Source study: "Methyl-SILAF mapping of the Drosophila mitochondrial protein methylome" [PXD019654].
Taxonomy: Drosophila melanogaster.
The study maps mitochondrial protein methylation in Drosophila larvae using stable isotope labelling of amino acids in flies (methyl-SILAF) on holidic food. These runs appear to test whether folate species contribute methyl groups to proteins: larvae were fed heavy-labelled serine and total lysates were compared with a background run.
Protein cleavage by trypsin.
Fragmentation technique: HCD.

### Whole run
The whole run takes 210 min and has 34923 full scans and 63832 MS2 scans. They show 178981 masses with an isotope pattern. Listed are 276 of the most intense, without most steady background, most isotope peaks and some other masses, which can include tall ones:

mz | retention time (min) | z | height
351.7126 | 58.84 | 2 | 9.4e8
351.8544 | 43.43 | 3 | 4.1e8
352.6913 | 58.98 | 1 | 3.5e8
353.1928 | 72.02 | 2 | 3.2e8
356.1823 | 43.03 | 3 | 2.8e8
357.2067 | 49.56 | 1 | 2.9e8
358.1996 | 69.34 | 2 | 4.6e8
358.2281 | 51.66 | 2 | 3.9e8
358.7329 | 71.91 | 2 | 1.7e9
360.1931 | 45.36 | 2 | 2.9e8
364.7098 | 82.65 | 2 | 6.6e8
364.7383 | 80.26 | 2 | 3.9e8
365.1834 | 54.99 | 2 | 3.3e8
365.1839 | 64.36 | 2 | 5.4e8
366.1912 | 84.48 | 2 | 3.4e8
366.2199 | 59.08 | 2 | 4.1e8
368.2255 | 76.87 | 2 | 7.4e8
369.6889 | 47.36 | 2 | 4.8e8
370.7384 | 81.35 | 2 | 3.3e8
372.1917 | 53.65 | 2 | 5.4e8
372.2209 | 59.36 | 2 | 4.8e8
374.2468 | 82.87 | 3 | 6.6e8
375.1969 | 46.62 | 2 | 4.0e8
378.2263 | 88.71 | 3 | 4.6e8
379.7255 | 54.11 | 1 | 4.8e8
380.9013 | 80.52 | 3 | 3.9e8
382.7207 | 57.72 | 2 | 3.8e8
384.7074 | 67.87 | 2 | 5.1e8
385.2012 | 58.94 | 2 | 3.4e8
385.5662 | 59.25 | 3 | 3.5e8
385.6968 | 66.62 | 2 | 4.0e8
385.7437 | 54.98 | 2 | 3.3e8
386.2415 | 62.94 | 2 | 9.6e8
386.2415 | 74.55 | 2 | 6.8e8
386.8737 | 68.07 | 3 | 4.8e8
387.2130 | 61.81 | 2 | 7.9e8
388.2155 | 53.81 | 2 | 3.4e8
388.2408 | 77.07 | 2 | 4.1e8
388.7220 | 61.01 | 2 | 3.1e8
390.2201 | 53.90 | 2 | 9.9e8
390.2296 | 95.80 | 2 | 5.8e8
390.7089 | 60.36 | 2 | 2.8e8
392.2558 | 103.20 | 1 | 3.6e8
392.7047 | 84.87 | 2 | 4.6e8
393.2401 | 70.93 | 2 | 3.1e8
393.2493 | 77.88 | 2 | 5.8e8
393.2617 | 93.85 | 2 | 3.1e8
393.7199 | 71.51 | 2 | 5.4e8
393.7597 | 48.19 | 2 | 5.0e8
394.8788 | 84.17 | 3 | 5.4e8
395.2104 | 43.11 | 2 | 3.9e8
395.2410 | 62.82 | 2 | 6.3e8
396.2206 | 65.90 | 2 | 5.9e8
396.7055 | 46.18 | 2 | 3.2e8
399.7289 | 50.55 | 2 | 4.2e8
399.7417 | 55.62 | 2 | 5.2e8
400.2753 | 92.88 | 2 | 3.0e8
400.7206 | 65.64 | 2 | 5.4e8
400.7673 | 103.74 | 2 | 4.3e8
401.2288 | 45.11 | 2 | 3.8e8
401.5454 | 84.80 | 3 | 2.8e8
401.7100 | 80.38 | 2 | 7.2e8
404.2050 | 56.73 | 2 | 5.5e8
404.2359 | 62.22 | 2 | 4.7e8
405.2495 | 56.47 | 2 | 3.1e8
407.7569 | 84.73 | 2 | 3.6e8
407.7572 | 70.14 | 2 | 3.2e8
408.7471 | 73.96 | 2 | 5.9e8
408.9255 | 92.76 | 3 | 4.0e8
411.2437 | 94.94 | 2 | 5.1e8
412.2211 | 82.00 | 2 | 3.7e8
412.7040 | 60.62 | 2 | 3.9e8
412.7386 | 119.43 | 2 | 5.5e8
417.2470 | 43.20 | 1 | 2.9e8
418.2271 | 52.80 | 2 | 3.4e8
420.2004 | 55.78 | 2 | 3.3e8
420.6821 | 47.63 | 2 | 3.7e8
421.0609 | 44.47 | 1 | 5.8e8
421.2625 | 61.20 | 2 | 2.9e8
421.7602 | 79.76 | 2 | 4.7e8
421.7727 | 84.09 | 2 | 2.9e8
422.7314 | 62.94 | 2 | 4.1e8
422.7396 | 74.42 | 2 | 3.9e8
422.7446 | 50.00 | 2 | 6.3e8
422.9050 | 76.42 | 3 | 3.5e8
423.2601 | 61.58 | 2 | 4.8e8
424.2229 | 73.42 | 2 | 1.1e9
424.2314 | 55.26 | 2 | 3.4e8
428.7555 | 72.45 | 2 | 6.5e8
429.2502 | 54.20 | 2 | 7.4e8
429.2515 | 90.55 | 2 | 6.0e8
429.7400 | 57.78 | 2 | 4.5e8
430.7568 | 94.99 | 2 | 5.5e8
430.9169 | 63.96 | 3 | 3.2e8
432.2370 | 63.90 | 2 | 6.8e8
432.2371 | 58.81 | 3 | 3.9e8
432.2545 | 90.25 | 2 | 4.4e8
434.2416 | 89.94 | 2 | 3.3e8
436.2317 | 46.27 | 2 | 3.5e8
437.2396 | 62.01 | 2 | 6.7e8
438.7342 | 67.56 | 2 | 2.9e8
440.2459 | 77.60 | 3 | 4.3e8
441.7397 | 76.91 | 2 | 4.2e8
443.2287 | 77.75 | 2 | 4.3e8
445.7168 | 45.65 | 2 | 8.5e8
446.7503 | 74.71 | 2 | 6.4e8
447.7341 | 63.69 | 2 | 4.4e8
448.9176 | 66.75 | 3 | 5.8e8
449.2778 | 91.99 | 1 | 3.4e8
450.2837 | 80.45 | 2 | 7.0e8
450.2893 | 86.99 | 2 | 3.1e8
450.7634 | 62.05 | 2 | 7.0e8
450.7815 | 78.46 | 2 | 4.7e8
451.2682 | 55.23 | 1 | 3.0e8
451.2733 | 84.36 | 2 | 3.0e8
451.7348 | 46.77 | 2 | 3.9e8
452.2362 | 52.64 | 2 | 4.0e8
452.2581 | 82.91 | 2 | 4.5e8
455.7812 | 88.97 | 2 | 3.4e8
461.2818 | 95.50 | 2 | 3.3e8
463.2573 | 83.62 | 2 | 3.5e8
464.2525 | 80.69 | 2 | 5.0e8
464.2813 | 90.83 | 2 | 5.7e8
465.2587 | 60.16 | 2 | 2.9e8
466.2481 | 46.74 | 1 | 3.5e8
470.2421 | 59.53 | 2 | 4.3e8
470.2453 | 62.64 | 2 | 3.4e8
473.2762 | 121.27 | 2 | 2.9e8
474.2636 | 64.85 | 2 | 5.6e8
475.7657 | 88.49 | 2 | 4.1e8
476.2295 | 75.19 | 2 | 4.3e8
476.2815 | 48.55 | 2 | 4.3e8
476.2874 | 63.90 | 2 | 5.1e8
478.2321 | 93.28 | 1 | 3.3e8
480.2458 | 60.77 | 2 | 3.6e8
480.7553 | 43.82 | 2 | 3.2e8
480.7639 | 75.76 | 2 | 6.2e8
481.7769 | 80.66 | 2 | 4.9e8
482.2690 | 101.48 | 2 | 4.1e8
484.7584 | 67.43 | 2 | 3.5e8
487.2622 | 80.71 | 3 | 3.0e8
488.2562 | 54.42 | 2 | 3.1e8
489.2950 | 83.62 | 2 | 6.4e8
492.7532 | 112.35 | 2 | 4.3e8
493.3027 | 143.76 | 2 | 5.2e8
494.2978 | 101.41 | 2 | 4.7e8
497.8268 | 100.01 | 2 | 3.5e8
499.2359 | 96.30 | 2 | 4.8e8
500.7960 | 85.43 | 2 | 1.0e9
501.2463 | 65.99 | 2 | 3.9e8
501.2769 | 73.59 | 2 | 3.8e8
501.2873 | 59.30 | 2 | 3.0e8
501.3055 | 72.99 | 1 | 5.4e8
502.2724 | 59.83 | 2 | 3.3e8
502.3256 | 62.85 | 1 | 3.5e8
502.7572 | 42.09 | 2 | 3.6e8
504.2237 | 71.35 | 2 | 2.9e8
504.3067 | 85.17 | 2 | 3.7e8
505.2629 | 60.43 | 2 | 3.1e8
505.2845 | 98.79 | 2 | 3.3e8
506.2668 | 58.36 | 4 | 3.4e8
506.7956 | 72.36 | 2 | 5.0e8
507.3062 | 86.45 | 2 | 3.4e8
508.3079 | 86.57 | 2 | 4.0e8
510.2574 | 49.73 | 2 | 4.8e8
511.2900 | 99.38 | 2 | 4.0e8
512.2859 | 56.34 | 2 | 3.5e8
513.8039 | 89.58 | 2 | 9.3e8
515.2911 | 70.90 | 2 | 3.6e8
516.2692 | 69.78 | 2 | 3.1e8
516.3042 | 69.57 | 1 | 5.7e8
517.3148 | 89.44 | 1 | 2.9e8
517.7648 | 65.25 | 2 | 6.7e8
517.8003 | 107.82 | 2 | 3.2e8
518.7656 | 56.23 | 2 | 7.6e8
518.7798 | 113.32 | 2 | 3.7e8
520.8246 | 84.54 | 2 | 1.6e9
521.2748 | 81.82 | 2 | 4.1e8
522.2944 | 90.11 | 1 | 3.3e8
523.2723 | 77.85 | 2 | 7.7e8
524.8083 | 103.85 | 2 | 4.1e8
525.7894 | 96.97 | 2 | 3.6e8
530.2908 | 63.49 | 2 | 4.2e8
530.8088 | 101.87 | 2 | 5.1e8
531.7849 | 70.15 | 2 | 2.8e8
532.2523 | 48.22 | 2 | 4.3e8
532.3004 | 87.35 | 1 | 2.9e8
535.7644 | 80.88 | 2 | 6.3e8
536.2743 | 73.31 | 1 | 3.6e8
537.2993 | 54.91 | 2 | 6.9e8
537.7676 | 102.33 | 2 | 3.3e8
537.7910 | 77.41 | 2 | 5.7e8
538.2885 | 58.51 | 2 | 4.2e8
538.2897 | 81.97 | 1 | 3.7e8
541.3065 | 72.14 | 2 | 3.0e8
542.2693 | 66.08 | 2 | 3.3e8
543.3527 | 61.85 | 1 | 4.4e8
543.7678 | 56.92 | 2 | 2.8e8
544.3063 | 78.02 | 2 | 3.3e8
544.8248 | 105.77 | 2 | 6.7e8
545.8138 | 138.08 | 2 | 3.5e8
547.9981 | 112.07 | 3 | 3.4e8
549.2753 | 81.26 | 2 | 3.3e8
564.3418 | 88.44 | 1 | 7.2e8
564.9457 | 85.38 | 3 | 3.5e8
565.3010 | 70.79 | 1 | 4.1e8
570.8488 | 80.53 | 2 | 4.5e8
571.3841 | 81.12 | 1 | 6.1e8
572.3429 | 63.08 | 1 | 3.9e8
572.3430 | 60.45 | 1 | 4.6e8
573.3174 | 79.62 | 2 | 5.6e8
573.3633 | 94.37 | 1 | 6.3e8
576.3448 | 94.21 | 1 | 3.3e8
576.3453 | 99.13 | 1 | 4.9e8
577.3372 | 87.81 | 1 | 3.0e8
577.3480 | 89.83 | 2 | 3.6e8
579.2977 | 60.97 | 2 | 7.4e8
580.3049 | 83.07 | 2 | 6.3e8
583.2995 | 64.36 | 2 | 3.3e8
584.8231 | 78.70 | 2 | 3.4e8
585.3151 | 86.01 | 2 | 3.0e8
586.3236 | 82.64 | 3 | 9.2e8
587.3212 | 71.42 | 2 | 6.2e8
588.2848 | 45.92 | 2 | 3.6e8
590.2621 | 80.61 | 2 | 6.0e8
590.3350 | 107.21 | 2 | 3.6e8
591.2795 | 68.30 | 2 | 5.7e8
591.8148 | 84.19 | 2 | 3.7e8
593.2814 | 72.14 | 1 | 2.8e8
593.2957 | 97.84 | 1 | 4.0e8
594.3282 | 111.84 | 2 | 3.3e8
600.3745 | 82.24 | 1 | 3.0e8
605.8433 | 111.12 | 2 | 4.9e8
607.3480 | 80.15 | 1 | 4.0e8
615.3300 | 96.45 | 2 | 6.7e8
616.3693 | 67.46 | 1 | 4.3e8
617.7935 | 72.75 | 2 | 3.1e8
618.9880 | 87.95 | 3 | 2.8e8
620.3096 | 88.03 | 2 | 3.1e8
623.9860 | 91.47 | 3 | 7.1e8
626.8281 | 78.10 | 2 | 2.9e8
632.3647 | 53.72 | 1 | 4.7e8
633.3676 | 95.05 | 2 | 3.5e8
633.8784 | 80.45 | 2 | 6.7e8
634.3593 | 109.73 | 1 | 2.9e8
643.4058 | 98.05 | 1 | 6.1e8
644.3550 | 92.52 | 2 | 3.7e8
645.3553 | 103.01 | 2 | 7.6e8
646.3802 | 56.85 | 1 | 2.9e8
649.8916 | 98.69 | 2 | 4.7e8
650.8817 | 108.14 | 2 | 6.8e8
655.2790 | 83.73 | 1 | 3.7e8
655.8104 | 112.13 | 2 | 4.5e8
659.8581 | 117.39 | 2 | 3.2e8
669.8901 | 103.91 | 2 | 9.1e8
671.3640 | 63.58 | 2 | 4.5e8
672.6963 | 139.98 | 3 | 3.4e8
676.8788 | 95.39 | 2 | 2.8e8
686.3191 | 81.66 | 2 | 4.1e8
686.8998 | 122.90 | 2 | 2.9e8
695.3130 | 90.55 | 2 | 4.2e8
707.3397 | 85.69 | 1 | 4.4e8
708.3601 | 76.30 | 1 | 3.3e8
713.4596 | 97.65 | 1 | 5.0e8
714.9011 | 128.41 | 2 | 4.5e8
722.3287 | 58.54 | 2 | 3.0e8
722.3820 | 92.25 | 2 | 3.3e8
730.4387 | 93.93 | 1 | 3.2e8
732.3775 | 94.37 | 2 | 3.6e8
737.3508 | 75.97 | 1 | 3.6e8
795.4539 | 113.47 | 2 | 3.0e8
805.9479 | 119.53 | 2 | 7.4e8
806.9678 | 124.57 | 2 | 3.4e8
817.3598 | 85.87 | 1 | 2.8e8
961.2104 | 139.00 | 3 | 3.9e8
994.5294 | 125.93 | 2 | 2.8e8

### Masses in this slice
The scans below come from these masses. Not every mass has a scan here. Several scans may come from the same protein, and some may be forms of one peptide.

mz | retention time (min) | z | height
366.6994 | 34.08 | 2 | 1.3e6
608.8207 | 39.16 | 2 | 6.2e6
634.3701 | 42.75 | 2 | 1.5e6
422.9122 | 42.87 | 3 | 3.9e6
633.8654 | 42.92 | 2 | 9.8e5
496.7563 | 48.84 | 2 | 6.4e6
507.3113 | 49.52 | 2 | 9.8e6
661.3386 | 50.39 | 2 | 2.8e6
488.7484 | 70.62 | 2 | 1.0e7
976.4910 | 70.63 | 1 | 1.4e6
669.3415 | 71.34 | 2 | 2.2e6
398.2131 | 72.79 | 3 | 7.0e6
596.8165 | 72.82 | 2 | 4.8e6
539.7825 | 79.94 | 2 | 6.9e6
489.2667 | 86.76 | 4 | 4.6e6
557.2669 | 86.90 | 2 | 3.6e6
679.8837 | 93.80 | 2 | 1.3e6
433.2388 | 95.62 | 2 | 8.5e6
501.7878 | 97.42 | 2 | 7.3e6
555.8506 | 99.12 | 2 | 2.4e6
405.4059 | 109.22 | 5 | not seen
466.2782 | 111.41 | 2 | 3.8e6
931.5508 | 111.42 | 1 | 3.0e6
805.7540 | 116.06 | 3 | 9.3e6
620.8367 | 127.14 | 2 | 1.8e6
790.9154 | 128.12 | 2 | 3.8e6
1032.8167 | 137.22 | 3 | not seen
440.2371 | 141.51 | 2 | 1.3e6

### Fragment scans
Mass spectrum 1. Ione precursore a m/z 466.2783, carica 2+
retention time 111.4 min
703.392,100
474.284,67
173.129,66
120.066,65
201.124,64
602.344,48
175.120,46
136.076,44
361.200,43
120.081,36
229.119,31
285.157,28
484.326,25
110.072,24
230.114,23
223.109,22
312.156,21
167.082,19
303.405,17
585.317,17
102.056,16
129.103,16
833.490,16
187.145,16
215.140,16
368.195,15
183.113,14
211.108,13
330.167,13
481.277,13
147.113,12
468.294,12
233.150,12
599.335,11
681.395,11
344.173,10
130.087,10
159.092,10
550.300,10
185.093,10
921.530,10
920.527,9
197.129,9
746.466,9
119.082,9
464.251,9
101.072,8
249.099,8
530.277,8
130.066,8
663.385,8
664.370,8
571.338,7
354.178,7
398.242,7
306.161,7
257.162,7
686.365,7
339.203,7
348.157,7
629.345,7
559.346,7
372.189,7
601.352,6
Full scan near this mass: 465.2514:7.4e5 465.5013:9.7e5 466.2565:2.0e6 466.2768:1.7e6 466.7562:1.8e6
Sequence: TVNGLLTIT
Confidence: confident
Could also be: none found
Protein: GH07286p (Dmel\CG13850, Q9VD14)
Peak labels: 102.056 -> y1-H2O, 120.066 -> y1, 173.129 -> a2, 183.113 -> b2-H2O, 201.124 -> b2, 215.140 -> y2-H2O, 233.150 -> y2, 285.157 -> internal NGL, 354.178 -> b4-H2O, 372.189 -> b4, 398.242 -> internal NGLL, 681.395 -> b7-H2O

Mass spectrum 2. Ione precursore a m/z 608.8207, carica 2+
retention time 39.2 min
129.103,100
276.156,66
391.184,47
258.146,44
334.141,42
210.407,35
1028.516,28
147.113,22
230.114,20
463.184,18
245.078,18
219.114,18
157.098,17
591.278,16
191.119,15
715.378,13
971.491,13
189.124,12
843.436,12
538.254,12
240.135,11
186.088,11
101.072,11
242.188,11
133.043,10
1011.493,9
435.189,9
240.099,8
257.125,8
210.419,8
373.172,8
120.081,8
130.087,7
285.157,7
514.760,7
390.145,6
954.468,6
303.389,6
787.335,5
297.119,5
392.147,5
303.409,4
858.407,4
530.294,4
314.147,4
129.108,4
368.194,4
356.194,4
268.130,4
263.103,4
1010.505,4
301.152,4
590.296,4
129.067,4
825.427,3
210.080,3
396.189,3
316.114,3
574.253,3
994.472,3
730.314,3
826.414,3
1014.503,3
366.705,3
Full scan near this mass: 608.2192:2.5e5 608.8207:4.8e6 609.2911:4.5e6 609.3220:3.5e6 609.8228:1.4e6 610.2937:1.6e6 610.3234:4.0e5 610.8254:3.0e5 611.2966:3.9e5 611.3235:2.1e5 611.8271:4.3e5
Sequence: no peptide assigned

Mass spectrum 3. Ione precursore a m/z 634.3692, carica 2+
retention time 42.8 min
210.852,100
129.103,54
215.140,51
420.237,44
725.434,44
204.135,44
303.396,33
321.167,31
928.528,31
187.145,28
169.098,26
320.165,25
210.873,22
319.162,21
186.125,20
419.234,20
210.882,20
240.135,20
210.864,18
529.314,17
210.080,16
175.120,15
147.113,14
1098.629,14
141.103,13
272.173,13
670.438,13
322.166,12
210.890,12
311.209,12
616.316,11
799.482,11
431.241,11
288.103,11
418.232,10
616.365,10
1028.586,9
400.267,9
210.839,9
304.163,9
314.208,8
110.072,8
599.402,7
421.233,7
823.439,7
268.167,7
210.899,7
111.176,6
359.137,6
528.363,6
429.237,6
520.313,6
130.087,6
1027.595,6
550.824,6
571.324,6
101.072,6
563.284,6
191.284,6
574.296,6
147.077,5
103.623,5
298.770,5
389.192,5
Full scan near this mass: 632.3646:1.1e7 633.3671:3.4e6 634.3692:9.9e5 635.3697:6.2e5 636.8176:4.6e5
Sequence: APAVEEAAKKPR with an M+1 precursor
Confidence: confident
Could also be: none found
Protein: GH07286p (Dmel\CG13850, Q9VD14)
Peak labels: 141.103 -> a2, 169.098 -> b2, 175.120 -> y1, 240.135 -> b3, 272.173 -> y2, 400.267 -> y3, 528.363 -> y4, 599.402 -> y5, 670.438 -> y6, 799.482 -> y7, 928.528 -> y8, 1027.595 -> y9, 1098.629 -> y10

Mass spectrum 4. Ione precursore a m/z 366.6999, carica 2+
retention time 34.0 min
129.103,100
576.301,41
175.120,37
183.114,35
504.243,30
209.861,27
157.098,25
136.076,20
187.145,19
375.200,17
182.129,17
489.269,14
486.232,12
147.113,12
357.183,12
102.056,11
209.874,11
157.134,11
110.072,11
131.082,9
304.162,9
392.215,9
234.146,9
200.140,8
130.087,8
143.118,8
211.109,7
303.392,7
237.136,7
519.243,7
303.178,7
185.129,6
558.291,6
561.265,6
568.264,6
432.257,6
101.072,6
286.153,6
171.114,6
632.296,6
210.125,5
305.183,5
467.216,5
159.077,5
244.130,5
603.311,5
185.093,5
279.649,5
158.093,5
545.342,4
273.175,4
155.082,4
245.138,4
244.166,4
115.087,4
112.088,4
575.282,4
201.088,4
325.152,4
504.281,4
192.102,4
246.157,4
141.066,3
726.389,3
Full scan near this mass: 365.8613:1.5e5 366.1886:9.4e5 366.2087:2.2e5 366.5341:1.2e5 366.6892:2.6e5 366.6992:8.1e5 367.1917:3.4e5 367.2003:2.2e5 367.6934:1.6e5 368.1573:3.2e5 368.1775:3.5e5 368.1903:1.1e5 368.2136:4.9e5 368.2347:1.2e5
Sequence: GVSPSASK
Confidence: confident
Could also be: none found
Protein: Mitochondrial import inner membrane translocase subunit TIM14 (Tim14, Q9VTJ8)
Peak labels: 129.103 -> a2, 130.087 -> y1-NH3, 147.113 -> y1, 157.098 -> b2, 234.146 -> y2, 244.130 -> b3, 245.138 -> y5++, 279.649 -> y6-H2O++, 305.183 -> y3, 392.215 -> y4, 489.269 -> y5, 558.291 -> y6-H2O, 576.301 -> y6

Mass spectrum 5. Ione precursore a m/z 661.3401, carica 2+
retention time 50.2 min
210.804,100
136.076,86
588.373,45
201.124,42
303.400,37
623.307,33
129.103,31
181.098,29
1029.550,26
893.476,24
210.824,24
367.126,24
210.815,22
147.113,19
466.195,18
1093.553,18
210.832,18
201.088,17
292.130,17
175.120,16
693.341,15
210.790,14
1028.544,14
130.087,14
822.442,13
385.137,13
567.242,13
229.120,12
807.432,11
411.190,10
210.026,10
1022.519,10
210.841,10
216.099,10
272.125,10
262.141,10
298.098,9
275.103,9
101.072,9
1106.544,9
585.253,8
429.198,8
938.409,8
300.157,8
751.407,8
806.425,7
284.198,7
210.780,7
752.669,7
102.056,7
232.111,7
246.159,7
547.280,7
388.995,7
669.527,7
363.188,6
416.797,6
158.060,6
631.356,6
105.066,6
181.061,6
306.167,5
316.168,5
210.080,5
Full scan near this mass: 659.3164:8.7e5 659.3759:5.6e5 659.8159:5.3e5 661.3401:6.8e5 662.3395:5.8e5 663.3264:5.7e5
Sequence: EVAEAAKPYTDK
Confidence: confident
Could also be: none found
Protein: GEO08256p1 (CT27394, Q9W306)
Peak labels: 102.056 -> a1, 129.103 -> y1-H2O, 130.087 -> y1-NH3, 136.076 -> immonium Y, 147.113 -> y1, 201.124 -> a2, 229.120 -> b2, 262.141 -> y2, 272.125 -> internal AEA, 300.157 -> b3, 363.188 -> y3, 411.190 -> b4-H2O, 429.198 -> b4, 547.280 -> y10++, 623.307 -> y5, 751.407 -> y6, 822.442 -> y7, 893.476 -> y8, 1022.519 -> y9, 1093.553 -> y10

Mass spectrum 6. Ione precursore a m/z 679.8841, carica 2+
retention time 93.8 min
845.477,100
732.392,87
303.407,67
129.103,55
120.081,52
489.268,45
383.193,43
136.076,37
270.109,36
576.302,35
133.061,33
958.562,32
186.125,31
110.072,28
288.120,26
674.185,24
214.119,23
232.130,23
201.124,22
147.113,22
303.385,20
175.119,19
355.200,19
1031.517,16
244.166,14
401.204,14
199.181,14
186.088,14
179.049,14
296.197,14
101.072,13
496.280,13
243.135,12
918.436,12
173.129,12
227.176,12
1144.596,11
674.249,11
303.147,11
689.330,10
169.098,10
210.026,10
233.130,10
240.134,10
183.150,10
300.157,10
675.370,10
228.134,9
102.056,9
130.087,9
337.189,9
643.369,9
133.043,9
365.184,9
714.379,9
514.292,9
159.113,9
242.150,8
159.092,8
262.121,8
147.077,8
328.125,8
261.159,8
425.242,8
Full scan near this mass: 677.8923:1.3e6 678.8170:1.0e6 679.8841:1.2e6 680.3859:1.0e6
Compared with scan 4, this peptide measures about 626.37 Da heavier. The peaks in common include that scan's y1, y5 and y6.
Sequence: EASLILGVSPSASK
Confidence: confident
Could also be: none found
Protein: Mitochondrial import inner membrane translocase subunit TIM14 (Tim14, Q9VTJ8)
Peak labels: 102.056 -> a1, 129.103 -> y1-H2O, 130.087 -> y1-NH3, 147.113 -> y1, 270.109 -> b3-H2O, 288.120 -> b3, 383.193 -> b4-H2O, 401.204 -> b4, 489.268 -> y5, 496.280 -> b5-H2O, 514.292 -> b5, 576.302 -> y6, 675.370 -> y7, 714.379 -> y8-H2O, 732.392 -> y8, 845.477 -> y9, 958.562 -> y10

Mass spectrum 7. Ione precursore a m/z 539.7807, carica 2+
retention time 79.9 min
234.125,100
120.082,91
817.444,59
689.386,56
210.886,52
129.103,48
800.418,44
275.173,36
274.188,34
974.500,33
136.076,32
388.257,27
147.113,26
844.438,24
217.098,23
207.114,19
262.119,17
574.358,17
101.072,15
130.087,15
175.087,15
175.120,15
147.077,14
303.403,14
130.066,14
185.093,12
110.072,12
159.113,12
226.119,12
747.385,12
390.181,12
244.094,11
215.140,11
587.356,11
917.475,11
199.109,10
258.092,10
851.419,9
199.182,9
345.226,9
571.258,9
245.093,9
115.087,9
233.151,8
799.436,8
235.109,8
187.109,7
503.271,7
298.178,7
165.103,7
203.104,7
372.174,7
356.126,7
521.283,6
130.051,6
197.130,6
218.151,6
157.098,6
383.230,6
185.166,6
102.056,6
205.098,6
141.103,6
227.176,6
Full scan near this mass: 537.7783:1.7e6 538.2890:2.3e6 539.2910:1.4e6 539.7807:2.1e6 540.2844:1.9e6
Sequence: NFQDSVLGAK
Confidence: confident
Could also be: none found
Protein: GH07286p (Dmel\CG13850, Q9VD14)
Peak labels: 101.072 -> immonium Q, 120.082 -> immonium F, 129.103 -> y1-H2O, 130.087 -> y1-NH3, 147.113 -> y1, 159.113 -> internal SV-CO, 187.109 -> internal SV, 218.151 -> y2, 234.125 -> a2, 244.094 -> internal QD, 245.093 -> b2-NH3, 262.119 -> b2, 275.173 -> y3, 388.257 -> y4, 390.181 -> b3, 574.358 -> y6, 689.386 -> y7, 799.436 -> y8-H2O, 800.418 -> y8-NH3, 817.444 -> y8

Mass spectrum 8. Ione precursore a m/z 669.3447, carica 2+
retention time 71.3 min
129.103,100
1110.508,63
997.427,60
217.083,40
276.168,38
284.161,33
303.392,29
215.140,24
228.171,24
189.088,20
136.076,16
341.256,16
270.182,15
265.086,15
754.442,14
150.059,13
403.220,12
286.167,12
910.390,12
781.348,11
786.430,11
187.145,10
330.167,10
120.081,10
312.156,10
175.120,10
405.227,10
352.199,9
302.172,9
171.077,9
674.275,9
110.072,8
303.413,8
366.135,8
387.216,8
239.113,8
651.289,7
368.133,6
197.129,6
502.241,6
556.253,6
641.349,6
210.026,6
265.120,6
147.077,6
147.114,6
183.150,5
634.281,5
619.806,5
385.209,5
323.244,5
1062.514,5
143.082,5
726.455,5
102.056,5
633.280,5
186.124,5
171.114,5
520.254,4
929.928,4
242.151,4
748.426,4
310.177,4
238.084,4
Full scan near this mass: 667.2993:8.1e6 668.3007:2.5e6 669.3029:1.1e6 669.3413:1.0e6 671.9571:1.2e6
Sequence: VKISEFENDTR
Confidence: confident
Could also be: none found
Protein: GH07286p (Dmel\CG13850, Q9VD14)
Peak labels: 102.056 -> immonium E, 120.081 -> immonium F, 175.120 -> y1, 228.171 -> b2, 276.168 -> y2, 312.156 -> internal ISE-H2O, 323.244 -> b3-H2O, 330.167 -> internal ISE, 341.256 -> b3, 619.806 -> y10++, 634.281 -> y5, 781.348 -> y6, 910.390 -> y7, 997.427 -> y8, 1062.514 -> b9, 1110.508 -> y9

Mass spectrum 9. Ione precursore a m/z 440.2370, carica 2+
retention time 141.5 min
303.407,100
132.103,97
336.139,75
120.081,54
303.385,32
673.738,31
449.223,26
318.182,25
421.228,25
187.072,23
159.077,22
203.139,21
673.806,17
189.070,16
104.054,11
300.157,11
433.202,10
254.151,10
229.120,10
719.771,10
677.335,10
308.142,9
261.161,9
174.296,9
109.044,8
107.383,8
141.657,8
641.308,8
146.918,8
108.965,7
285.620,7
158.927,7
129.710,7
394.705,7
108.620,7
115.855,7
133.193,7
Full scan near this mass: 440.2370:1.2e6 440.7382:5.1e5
Sequence: MGFLIDAL
Confidence: confident
Could also be: none found
Protein: GH07286p (Dmel\CG13850, Q9VD14)
Peak labels: 104.054 -> immonium M, 120.081 -> immonium F, 132.103 -> y1, 159.077 -> internal DA-CO, 187.072 -> internal DA, 189.070 -> b2, 203.139 -> y2, 229.120 -> internal ID, 261.161 -> internal FL, 300.157 -> y3-H2O, 308.142 -> a3, 318.182 -> internal GFL, 336.139 -> b3, 421.228 -> a4, 449.223 -> b4, 677.335 -> b6

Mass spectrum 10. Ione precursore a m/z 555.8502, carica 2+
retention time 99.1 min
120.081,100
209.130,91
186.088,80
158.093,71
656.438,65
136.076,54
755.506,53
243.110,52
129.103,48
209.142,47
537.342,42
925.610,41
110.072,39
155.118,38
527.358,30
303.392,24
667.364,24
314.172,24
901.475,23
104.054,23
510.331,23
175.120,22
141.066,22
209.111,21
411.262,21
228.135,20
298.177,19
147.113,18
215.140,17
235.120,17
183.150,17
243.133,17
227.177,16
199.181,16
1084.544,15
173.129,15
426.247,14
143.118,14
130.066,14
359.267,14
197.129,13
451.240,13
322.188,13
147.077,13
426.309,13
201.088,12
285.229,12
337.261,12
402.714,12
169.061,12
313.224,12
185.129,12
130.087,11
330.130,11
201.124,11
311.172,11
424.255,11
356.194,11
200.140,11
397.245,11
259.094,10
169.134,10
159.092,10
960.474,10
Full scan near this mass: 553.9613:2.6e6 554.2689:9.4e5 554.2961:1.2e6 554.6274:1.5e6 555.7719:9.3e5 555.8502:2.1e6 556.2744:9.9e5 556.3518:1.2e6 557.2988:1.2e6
Sequence: NAGIVPTVLVK
Confidence: confident
Could also be: none found
Protein: IP07655p (CG13460, Q4V5G5)
Peak labels: 129.103 -> y1-H2O, 130.087 -> y1-NH3, 147.113 -> y1, 158.093 -> a2, 169.061 -> b2-NH3, 186.088 -> b2, 243.110 -> b3, 298.177 -> internal VPT, 356.194 -> b4, 359.267 -> y3, 397.245 -> internal VPTV, 411.262 -> internal IVPT, 510.331 -> internal PTVLV, 656.438 -> y6, 755.506 -> y7, 925.610 -> y9

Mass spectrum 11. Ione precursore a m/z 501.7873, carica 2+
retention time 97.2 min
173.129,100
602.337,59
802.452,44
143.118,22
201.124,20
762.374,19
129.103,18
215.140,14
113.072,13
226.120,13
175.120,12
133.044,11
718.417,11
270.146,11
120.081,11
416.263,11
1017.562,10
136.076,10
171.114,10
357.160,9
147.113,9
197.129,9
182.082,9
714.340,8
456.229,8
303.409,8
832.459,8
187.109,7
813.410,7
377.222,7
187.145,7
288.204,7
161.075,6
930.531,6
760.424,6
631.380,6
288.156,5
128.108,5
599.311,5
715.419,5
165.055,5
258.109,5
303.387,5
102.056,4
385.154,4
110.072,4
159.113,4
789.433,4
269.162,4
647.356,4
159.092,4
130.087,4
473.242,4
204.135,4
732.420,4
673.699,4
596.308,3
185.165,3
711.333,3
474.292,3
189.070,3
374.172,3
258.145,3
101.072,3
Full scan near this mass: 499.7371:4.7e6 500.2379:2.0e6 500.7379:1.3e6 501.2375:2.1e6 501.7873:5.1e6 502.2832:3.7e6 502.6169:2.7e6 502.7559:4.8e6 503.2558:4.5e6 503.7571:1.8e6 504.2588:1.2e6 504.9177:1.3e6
Sequence: SISLPQMVK
Confidence: confident
Could also be: none found
Protein: GH07286p (Dmel\CG13850, Q9VD14)
Peak labels: 101.072 -> immonium Q, 129.103 -> y1-H2O, 130.087 -> y1-NH3, 147.113 -> y1, 173.129 -> a2, 201.124 -> b2, 226.120 -> internal PQ, 270.146 -> b3-H2O, 288.156 -> b3, 357.160 -> internal PQM, 377.222 -> y3, 456.229 -> internal PQMV, 602.337 -> y5, 715.419 -> y6, 802.452 -> y7

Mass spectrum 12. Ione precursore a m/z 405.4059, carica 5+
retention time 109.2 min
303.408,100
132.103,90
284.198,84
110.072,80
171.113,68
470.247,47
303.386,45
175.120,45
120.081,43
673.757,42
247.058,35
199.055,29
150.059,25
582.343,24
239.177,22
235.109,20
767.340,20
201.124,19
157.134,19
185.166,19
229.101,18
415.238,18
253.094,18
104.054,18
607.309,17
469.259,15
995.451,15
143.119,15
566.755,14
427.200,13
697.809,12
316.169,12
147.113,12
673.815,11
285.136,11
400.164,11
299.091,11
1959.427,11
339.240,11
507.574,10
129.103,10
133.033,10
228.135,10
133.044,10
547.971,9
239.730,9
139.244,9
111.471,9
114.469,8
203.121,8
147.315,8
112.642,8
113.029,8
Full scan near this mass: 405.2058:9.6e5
Sequence: VALMVIDFHDIC[+57.0215]HGTHR with an M+2 precursor
Confidence: confident
Could also be: none found
Protein: GH07286p (Dmel\CG13850, Q9VD14)
Peak labels: 104.054 -> immonium M, 110.072 -> immonium H, 120.081 -> immonium F, 133.044 -> immonium C(cam), 143.119 -> a2, 171.113 -> b2, 175.120 -> y1, 253.094 -> internal HD, 284.198 -> b3, 285.136 -> internal FH, 316.169 -> internal ALM, 400.164 -> internal DFH, 415.238 -> b4, 427.200 -> y10+++, 470.247 -> y4, 566.755 -> y9++, 607.309 -> y5, 697.809 -> y11++, 767.340 -> y6, 995.451 -> y8

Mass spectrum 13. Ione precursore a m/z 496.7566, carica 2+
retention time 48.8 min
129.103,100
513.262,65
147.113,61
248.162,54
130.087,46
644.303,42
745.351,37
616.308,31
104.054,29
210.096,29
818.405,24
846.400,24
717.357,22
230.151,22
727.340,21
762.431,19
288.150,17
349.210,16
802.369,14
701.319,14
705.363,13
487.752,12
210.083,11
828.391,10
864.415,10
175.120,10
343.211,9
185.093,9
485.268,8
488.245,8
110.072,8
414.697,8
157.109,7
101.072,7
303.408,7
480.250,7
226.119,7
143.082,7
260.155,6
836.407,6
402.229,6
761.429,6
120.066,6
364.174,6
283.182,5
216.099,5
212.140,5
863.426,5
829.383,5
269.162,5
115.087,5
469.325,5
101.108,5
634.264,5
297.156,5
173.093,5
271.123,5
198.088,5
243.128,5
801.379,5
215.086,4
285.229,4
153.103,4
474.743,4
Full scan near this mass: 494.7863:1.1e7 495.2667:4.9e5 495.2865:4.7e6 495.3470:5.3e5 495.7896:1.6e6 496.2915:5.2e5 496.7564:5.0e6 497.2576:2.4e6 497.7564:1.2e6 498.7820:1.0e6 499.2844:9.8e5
Sequence: RMPQMTTK
Confidence: confident
Could also be: none found
Protein: Mitochondrial import inner membrane translocase subunit TIM14 (Tim14, Q9VTJ8)
Peak labels: 101.072 -> immonium Q, 101.108 -> immonium K, 104.054 -> immonium M, 129.103 -> y1-H2O, 130.087 -> y1-NH3, 147.113 -> y1, 226.119 -> internal PQ, 230.151 -> y2-H2O, 248.162 -> y2, 260.155 -> a2, 271.123 -> b2-NH3, 288.150 -> b2, 349.210 -> y3, 364.174 -> b6-H2O++, 414.697 -> b7-H2O++, 480.250 -> y4, 485.268 -> a4, 487.752 -> prec-H2O++, 488.245 -> prec-NH3++, 513.262 -> b4, 616.308 -> a5, 644.303 -> b5, 705.363 -> y6, 717.357 -> a6, 727.340 -> b6-H2O, 745.351 -> b6, 818.405 -> a7, 828.391 -> b7-H2O, 836.407 -> y7, 846.400 -> b7

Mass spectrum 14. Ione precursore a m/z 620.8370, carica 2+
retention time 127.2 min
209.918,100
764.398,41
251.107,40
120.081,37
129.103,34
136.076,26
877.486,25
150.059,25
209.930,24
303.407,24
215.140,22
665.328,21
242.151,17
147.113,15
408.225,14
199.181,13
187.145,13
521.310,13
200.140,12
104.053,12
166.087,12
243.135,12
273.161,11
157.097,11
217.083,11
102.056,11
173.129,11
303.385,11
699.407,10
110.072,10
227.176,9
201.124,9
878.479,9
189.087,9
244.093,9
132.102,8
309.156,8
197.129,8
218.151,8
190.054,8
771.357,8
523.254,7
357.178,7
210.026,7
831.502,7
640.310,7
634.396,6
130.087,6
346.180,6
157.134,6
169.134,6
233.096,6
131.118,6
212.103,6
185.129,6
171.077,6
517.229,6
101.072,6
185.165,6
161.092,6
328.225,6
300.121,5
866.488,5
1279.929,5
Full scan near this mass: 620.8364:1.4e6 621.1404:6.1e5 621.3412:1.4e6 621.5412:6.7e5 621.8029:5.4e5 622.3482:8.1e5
Sequence: IQDPPNVLLTM
Confidence: confident
Could also be: none found
Protein: Large ribosomal subunit protein uL11m (mRpL11, Q9VFJ2)
Peak labels: 101.072 -> immonium Q, 104.053 -> immonium M, 150.059 -> y1, 233.096 -> y2-H2O, 242.151 -> b2, 251.107 -> y2, 309.156 -> internal PPN, 328.225 -> internal LLT, 346.180 -> y3-H2O, 357.178 -> b3, 408.225 -> internal PPNV, 521.310 -> internal PPNVL, 634.396 -> internal PPNVLL, 665.328 -> b6, 764.398 -> b7, 866.488 -> y8-H2O, 877.486 -> b8

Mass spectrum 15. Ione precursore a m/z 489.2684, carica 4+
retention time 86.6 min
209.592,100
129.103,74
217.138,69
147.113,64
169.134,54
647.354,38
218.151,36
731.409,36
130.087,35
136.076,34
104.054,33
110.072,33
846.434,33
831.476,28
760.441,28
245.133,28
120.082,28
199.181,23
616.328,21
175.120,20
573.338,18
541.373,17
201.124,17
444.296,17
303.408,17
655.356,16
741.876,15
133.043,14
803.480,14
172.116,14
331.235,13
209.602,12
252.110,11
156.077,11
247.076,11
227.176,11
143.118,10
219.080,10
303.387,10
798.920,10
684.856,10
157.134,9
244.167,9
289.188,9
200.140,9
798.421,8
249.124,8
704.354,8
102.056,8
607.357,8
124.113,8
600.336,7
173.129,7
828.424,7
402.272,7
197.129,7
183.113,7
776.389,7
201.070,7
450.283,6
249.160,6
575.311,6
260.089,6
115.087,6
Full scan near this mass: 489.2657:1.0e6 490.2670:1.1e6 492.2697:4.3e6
Sequence: IMLLNHPDRGGSPYLAAK with an M+1 precursor
Confidence: confident
Could also be: none found
Protein: Mitochondrial import inner membrane translocase subunit TIM14 (Tim14, Q9VTJ8)
Peak labels: 104.054 -> immonium M, 110.072 -> immonium H, 129.103 -> y1-H2O, 130.087 -> y1-NH3, 136.076 -> immonium Y, 147.113 -> y1, 200.140 -> y2-H2O, 201.124 -> y2-NH3, 217.138 -> a2, 218.151 -> y2, 245.133 -> b2, 289.188 -> y3, 402.272 -> y4, 616.328 -> y12++, 684.856 -> y13++, 731.409 -> y7-H2O, 741.876 -> y14++, 776.389 -> b14++, 798.421 -> y15++, 798.920 -> y15++ iso1, 846.434 -> y9-NH3

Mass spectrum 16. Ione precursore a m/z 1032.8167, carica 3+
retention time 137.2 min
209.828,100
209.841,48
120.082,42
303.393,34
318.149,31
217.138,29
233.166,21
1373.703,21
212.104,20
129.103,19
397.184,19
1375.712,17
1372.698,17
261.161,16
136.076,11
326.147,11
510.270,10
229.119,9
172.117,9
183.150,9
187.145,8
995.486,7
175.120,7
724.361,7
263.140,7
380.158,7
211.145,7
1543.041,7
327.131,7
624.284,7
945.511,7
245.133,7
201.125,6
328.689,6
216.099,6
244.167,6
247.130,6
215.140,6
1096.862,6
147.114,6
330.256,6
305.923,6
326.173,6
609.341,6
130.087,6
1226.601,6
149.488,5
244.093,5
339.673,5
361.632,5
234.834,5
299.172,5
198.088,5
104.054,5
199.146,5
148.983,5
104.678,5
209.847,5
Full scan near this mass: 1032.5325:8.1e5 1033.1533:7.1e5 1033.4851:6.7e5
Sequence: not identified

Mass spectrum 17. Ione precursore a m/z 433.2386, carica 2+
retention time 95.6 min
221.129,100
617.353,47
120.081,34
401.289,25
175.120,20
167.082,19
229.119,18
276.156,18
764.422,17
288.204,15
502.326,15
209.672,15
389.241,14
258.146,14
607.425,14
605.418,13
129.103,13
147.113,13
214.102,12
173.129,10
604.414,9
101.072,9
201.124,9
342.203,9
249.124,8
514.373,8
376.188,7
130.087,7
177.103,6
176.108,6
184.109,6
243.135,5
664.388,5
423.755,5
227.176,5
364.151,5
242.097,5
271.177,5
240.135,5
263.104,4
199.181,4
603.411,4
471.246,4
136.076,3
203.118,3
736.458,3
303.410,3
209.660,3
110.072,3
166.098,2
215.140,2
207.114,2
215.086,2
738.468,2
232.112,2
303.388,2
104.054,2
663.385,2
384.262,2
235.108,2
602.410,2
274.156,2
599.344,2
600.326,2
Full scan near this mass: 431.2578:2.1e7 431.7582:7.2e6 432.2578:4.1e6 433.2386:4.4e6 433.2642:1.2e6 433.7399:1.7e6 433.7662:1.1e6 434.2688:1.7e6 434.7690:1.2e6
Sequence: TFDLLEK
Confidence: confident
Could also be: none found
Protein: GH07286p (Dmel\CG13850, Q9VD14)
Peak labels: 120.081 -> immonium F, 129.103 -> y1-H2O, 130.087 -> y1-NH3, 147.113 -> y1, 199.181 -> internal LL-CO, 201.124 -> internal DL-CO, 215.140 -> internal LE-CO, 221.129 -> a2, 227.176 -> internal LL, 229.119 -> internal DL, 235.108 -> internal FD-CO, 243.135 -> internal LE, 249.124 -> b2, 258.146 -> y2-H2O, 263.104 -> internal FD, 276.156 -> y2, 342.203 -> internal DLL, 364.151 -> b3, 376.188 -> internal FDL, 389.241 -> y3, 471.246 -> internal DLLE, 502.326 -> y4, 599.344 -> y5-H2O, 600.326 -> y5-NH3, 617.353 -> y5, 764.422 -> y6

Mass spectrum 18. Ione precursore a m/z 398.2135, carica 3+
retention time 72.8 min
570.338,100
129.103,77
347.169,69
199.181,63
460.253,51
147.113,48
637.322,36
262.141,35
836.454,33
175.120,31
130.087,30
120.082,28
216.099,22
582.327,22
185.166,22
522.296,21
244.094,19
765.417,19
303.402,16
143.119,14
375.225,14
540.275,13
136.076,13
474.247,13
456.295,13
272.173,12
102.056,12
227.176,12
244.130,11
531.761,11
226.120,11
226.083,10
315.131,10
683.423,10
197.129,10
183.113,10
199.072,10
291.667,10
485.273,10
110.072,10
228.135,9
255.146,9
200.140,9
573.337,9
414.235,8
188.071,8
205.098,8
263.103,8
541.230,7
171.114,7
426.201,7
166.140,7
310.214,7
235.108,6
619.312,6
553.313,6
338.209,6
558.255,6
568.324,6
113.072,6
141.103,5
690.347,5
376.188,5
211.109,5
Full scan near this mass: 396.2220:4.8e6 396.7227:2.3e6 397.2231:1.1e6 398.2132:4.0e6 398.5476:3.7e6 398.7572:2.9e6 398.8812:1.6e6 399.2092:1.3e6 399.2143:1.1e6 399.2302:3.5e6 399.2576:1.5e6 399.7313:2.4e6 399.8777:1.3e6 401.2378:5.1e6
Sequence: INEAKDFLDK
Confidence: confident
Could also be: none found
Protein: Mitochondrial import inner membrane translocase subunit TIM14 (Tim14, Q9VTJ8)
Peak labels: 102.056 -> immonium E, 120.082 -> immonium F, 129.103 -> y1-H2O, 130.087 -> y1-NH3, 147.113 -> y1, 200.140 -> a2, 211.109 -> b2-NH3, 228.135 -> b2, 244.130 -> y2-H2O, 262.141 -> y2, 315.131 -> internal NEA, 375.225 -> y3, 376.188 -> internal DFL, 474.247 -> y8-H2O++, 522.296 -> y4, 531.761 -> y9-NH3++, 540.275 -> y9++, 619.312 -> y5-H2O, 637.322 -> y5, 765.417 -> y6, 836.454 -> y7

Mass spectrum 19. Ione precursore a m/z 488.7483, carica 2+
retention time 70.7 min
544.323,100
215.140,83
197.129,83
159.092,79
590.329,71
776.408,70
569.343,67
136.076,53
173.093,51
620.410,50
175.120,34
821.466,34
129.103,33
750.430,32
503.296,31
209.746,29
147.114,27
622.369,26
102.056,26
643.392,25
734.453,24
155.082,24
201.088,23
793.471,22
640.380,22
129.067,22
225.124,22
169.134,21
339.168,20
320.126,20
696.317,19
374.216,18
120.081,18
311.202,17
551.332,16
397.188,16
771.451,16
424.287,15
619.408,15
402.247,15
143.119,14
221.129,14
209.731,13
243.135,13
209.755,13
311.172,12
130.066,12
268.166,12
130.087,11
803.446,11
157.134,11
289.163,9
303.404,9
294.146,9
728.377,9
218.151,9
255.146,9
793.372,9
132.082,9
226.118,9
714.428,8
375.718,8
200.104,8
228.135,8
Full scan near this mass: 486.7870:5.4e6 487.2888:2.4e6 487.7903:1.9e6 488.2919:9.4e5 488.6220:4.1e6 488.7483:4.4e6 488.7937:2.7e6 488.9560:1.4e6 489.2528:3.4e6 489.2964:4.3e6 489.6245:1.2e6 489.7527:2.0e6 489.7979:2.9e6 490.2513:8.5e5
Sequence: AEWSTLNR
Confidence: confident
Could also be: none found
Protein: GH07286p (Dmel\CG13850, Q9VD14)
Peak labels: 102.056 -> immonium E, 159.092 -> immonium W, 173.093 -> a2, 175.120 -> y1, 201.088 -> b2, 289.163 -> y2, 402.247 -> y3, 503.296 -> y4, 590.329 -> y5, 776.408 -> y6

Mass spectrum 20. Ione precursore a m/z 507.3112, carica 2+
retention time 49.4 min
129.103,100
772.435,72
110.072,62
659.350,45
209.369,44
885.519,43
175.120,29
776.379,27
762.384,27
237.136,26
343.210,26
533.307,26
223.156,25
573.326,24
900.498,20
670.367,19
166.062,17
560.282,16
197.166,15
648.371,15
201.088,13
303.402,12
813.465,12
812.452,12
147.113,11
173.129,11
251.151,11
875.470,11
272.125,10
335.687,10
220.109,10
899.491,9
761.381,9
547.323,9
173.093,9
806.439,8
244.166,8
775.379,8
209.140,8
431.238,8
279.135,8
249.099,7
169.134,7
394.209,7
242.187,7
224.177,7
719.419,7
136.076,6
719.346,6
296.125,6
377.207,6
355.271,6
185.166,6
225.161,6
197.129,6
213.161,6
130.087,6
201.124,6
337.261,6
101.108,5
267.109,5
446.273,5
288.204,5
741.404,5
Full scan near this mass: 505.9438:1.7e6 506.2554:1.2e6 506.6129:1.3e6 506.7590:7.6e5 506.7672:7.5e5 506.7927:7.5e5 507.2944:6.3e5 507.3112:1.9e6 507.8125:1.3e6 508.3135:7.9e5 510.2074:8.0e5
Sequence: KLIVEQQR
Confidence: confident
Could also be: none found
Protein: Large ribosomal subunit protein uL11m (mRpL11, Q9VFJ2)
Peak labels: 101.108 -> a1, 175.120 -> y1, 224.177 -> b2-H2O, 225.161 -> b2-NH3, 242.187 -> b2, 337.261 -> b3-H2O, 355.271 -> b3, 431.238 -> y3, 560.282 -> y4, 659.350 -> y5, 772.435 -> y6, 885.519 -> y7

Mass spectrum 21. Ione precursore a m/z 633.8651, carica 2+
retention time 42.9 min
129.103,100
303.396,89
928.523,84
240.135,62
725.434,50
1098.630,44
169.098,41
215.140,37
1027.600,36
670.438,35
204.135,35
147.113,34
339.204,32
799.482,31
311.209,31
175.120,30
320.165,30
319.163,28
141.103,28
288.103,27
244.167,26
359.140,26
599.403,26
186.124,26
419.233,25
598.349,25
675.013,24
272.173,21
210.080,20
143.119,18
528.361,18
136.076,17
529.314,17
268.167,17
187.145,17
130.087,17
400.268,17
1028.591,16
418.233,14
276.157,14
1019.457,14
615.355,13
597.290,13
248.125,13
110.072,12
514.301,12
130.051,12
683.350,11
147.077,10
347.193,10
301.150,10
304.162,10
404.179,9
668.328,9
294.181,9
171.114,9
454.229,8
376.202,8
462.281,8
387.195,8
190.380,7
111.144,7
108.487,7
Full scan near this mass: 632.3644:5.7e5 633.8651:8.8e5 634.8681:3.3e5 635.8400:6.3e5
Sequence: APAVEEAAKKPR
Confidence: confident
Could also be: none found
Protein: GH07286p (Dmel\CG13850, Q9VD14)
Peak labels: 141.103 -> a2, 169.098 -> b2, 175.120 -> y1, 240.135 -> b3, 268.167 -> internal PAV, 272.173 -> y2, 311.209 -> a4, 339.204 -> b4, 400.268 -> y3, 514.301 -> y9++, 528.361 -> y4, 597.290 -> b6, 598.349 -> y11++, 599.403 -> y5, 668.328 -> b7, 670.438 -> y6, 799.482 -> y7, 928.523 -> y8, 1027.600 -> y9, 1098.630 -> y10

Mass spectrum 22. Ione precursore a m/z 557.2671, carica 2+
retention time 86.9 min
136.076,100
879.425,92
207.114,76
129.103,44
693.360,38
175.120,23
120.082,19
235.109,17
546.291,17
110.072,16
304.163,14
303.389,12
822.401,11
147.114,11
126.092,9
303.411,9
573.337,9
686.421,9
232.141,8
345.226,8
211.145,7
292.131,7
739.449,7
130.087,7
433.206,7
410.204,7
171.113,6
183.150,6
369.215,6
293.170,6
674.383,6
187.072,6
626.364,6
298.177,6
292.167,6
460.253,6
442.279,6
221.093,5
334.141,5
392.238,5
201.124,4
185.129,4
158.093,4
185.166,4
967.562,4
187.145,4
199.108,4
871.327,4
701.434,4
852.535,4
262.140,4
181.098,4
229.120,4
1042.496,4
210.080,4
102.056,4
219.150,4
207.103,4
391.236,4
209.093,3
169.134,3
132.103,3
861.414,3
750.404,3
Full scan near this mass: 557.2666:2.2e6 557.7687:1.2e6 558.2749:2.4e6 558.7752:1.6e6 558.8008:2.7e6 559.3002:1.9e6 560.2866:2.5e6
Sequence: AYGEFLEER
Confidence: confident
Could also be: none found
Protein: Large ribosomal subunit protein uL11m (mRpL11, Q9VFJ2)
Peak labels: 102.056 -> immonium E, 120.082 -> immonium F, 136.076 -> immonium Y, 158.093 -> y1-NH3, 175.120 -> y1, 187.072 -> internal GE, 207.114 -> a2, 221.093 -> internal YG, 235.109 -> b2, 292.131 -> b3, 304.163 -> y2, 334.141 -> internal GEF, 433.206 -> y3, 546.291 -> y4, 693.360 -> y5, 822.401 -> y6, 861.414 -> y7-H2O, 879.425 -> y7, 1042.496 -> y8

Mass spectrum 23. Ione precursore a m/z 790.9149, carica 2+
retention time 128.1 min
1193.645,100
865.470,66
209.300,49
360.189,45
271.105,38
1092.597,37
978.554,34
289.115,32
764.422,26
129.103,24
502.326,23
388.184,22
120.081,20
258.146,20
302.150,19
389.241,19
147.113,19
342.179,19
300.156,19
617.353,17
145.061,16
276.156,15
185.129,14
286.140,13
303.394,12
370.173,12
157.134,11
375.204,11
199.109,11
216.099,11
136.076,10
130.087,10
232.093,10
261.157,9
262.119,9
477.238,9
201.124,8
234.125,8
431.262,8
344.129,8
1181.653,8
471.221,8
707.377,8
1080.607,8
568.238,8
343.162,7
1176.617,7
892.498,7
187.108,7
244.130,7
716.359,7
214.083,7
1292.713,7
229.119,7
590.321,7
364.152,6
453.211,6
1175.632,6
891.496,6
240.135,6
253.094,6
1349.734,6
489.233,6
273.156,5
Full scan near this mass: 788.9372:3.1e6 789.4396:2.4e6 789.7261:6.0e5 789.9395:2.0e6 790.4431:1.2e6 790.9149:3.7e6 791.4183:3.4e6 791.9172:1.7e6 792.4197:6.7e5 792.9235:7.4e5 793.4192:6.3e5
Relative to scan 17, this peptide measures about 715.35 Da heavier. The peaks in common include that scan's y1, y2, y3, y4, y5 and y6.
Sequence: SGSGVTNLTFDLLEK
Confidence: confident
Could also be: none found
Protein: GH07286p (Dmel\CG13850, Q9VD14)
Peak labels: 120.081 -> immonium F, 129.103 -> y1-H2O, 130.087 -> y1-NH3, 145.061 -> b2, 147.113 -> y1, 201.124 -> internal VT, 214.083 -> b3-H2O, 216.099 -> internal TN, 229.119 -> internal DL, 232.093 -> b3, 244.130 -> internal SGV, 258.146 -> y2-H2O, 271.105 -> b4-H2O, 276.156 -> y2, 289.115 -> b4, 360.189 -> a5, 364.152 -> internal TFD, 370.173 -> b5-H2O, 388.184 -> b5, 389.241 -> y3, 471.221 -> b6-H2O, 477.238 -> internal LTFD, 489.233 -> b6, 502.326 -> y4, 617.353 -> y5, 716.359 -> b8, 764.422 -> y6, 865.470 -> y7, 978.554 -> y8, 1092.597 -> y9, 1175.632 -> y10-H2O, 1176.617 -> y10-NH3, 1193.645 -> y10, 1292.713 -> y11, 1349.734 -> y12

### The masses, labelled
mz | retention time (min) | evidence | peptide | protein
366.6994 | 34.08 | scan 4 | GVSPSASK | Tim14
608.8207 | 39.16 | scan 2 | no label | -
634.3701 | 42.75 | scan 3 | APAVEEAAKKPR with an M+1 precursor | GH07286p (Q9VD14)
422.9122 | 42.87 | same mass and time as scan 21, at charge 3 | APAVEEAAKKPR | GH07286p (Q9VD14)
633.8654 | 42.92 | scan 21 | APAVEEAAKKPR | GH07286p (Q9VD14)
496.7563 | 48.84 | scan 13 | RMPQMTTK | Tim14
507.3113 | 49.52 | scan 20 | KLIVEQQR | mRpL11
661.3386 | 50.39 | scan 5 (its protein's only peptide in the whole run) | EVAEAAKPYTDK | GEO08256p1 (Q9W306) (rests on one peptide)
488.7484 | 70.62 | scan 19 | AEWSTLNR | GH07286p (Q9VD14)
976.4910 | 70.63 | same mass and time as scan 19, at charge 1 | AEWSTLNR | GH07286p (Q9VD14)
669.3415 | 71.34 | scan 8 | VKISEFENDTR | GH07286p (Q9VD14)
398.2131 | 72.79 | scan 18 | INEAKDFLDK | Tim14
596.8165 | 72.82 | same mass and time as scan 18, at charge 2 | INEAKDFLDK | Tim14
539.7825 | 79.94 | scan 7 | NFQDSVLGAK | GH07286p (Q9VD14)
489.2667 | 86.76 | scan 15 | IMLLNHPDRGGSPYLAAK with an M+1 precursor | Tim14
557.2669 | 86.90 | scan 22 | AYGEFLEER | mRpL11
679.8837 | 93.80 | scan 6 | EASLILGVSPSASK | Tim14
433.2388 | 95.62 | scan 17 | TFDLLEK | GH07286p (Q9VD14)
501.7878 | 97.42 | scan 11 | SISLPQMVK | GH07286p (Q9VD14)
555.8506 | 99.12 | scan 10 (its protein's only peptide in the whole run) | NAGIVPTVLVK | IP07655p (Q4V5G5) (rests on one peptide)
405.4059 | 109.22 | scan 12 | VALMVIDFHDIC[+57.0215]HGTHR with an M+2 precursor | GH07286p (Q9VD14)
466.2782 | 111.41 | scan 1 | TVNGLLTIT | GH07286p (Q9VD14)
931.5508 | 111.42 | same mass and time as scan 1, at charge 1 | TVNGLLTIT | GH07286p (Q9VD14)
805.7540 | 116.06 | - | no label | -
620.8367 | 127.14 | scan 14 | IQDPPNVLLTM | mRpL11
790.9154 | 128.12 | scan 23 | SGSGVTNLTFDLLEK | GH07286p (Q9VD14)
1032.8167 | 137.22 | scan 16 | no label | -
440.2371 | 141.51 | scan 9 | MGFLIDAL | GH07286p (Q9VD14)

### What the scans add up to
- Scans 1, 3, 7, 8, 9, 11, 12, 17, 19, 21 and 23: 10 peptides of GH07286p (Dmel\CG13850, Q9VD14). These scans cover residues 48-59, 96-104, 123-141, 199-207, 253-262, 467-474 and 496-527 of its 564 residues.
- Scans 4, 6, 13, 15 and 18: 5 peptides of Mitochondrial import inner membrane translocase subunit TIM14 (Tim14, Q9VTJ8). These scans cover residues 25-32, 66-79 and 89-116 of its 118 residues.
- Scans 14, 20 and 22: 3 peptides of Large ribosomal subunit protein uL11m (mRpL11, Q9VFJ2). These scans cover residues 129-139 and 165-181 of its 196 residues.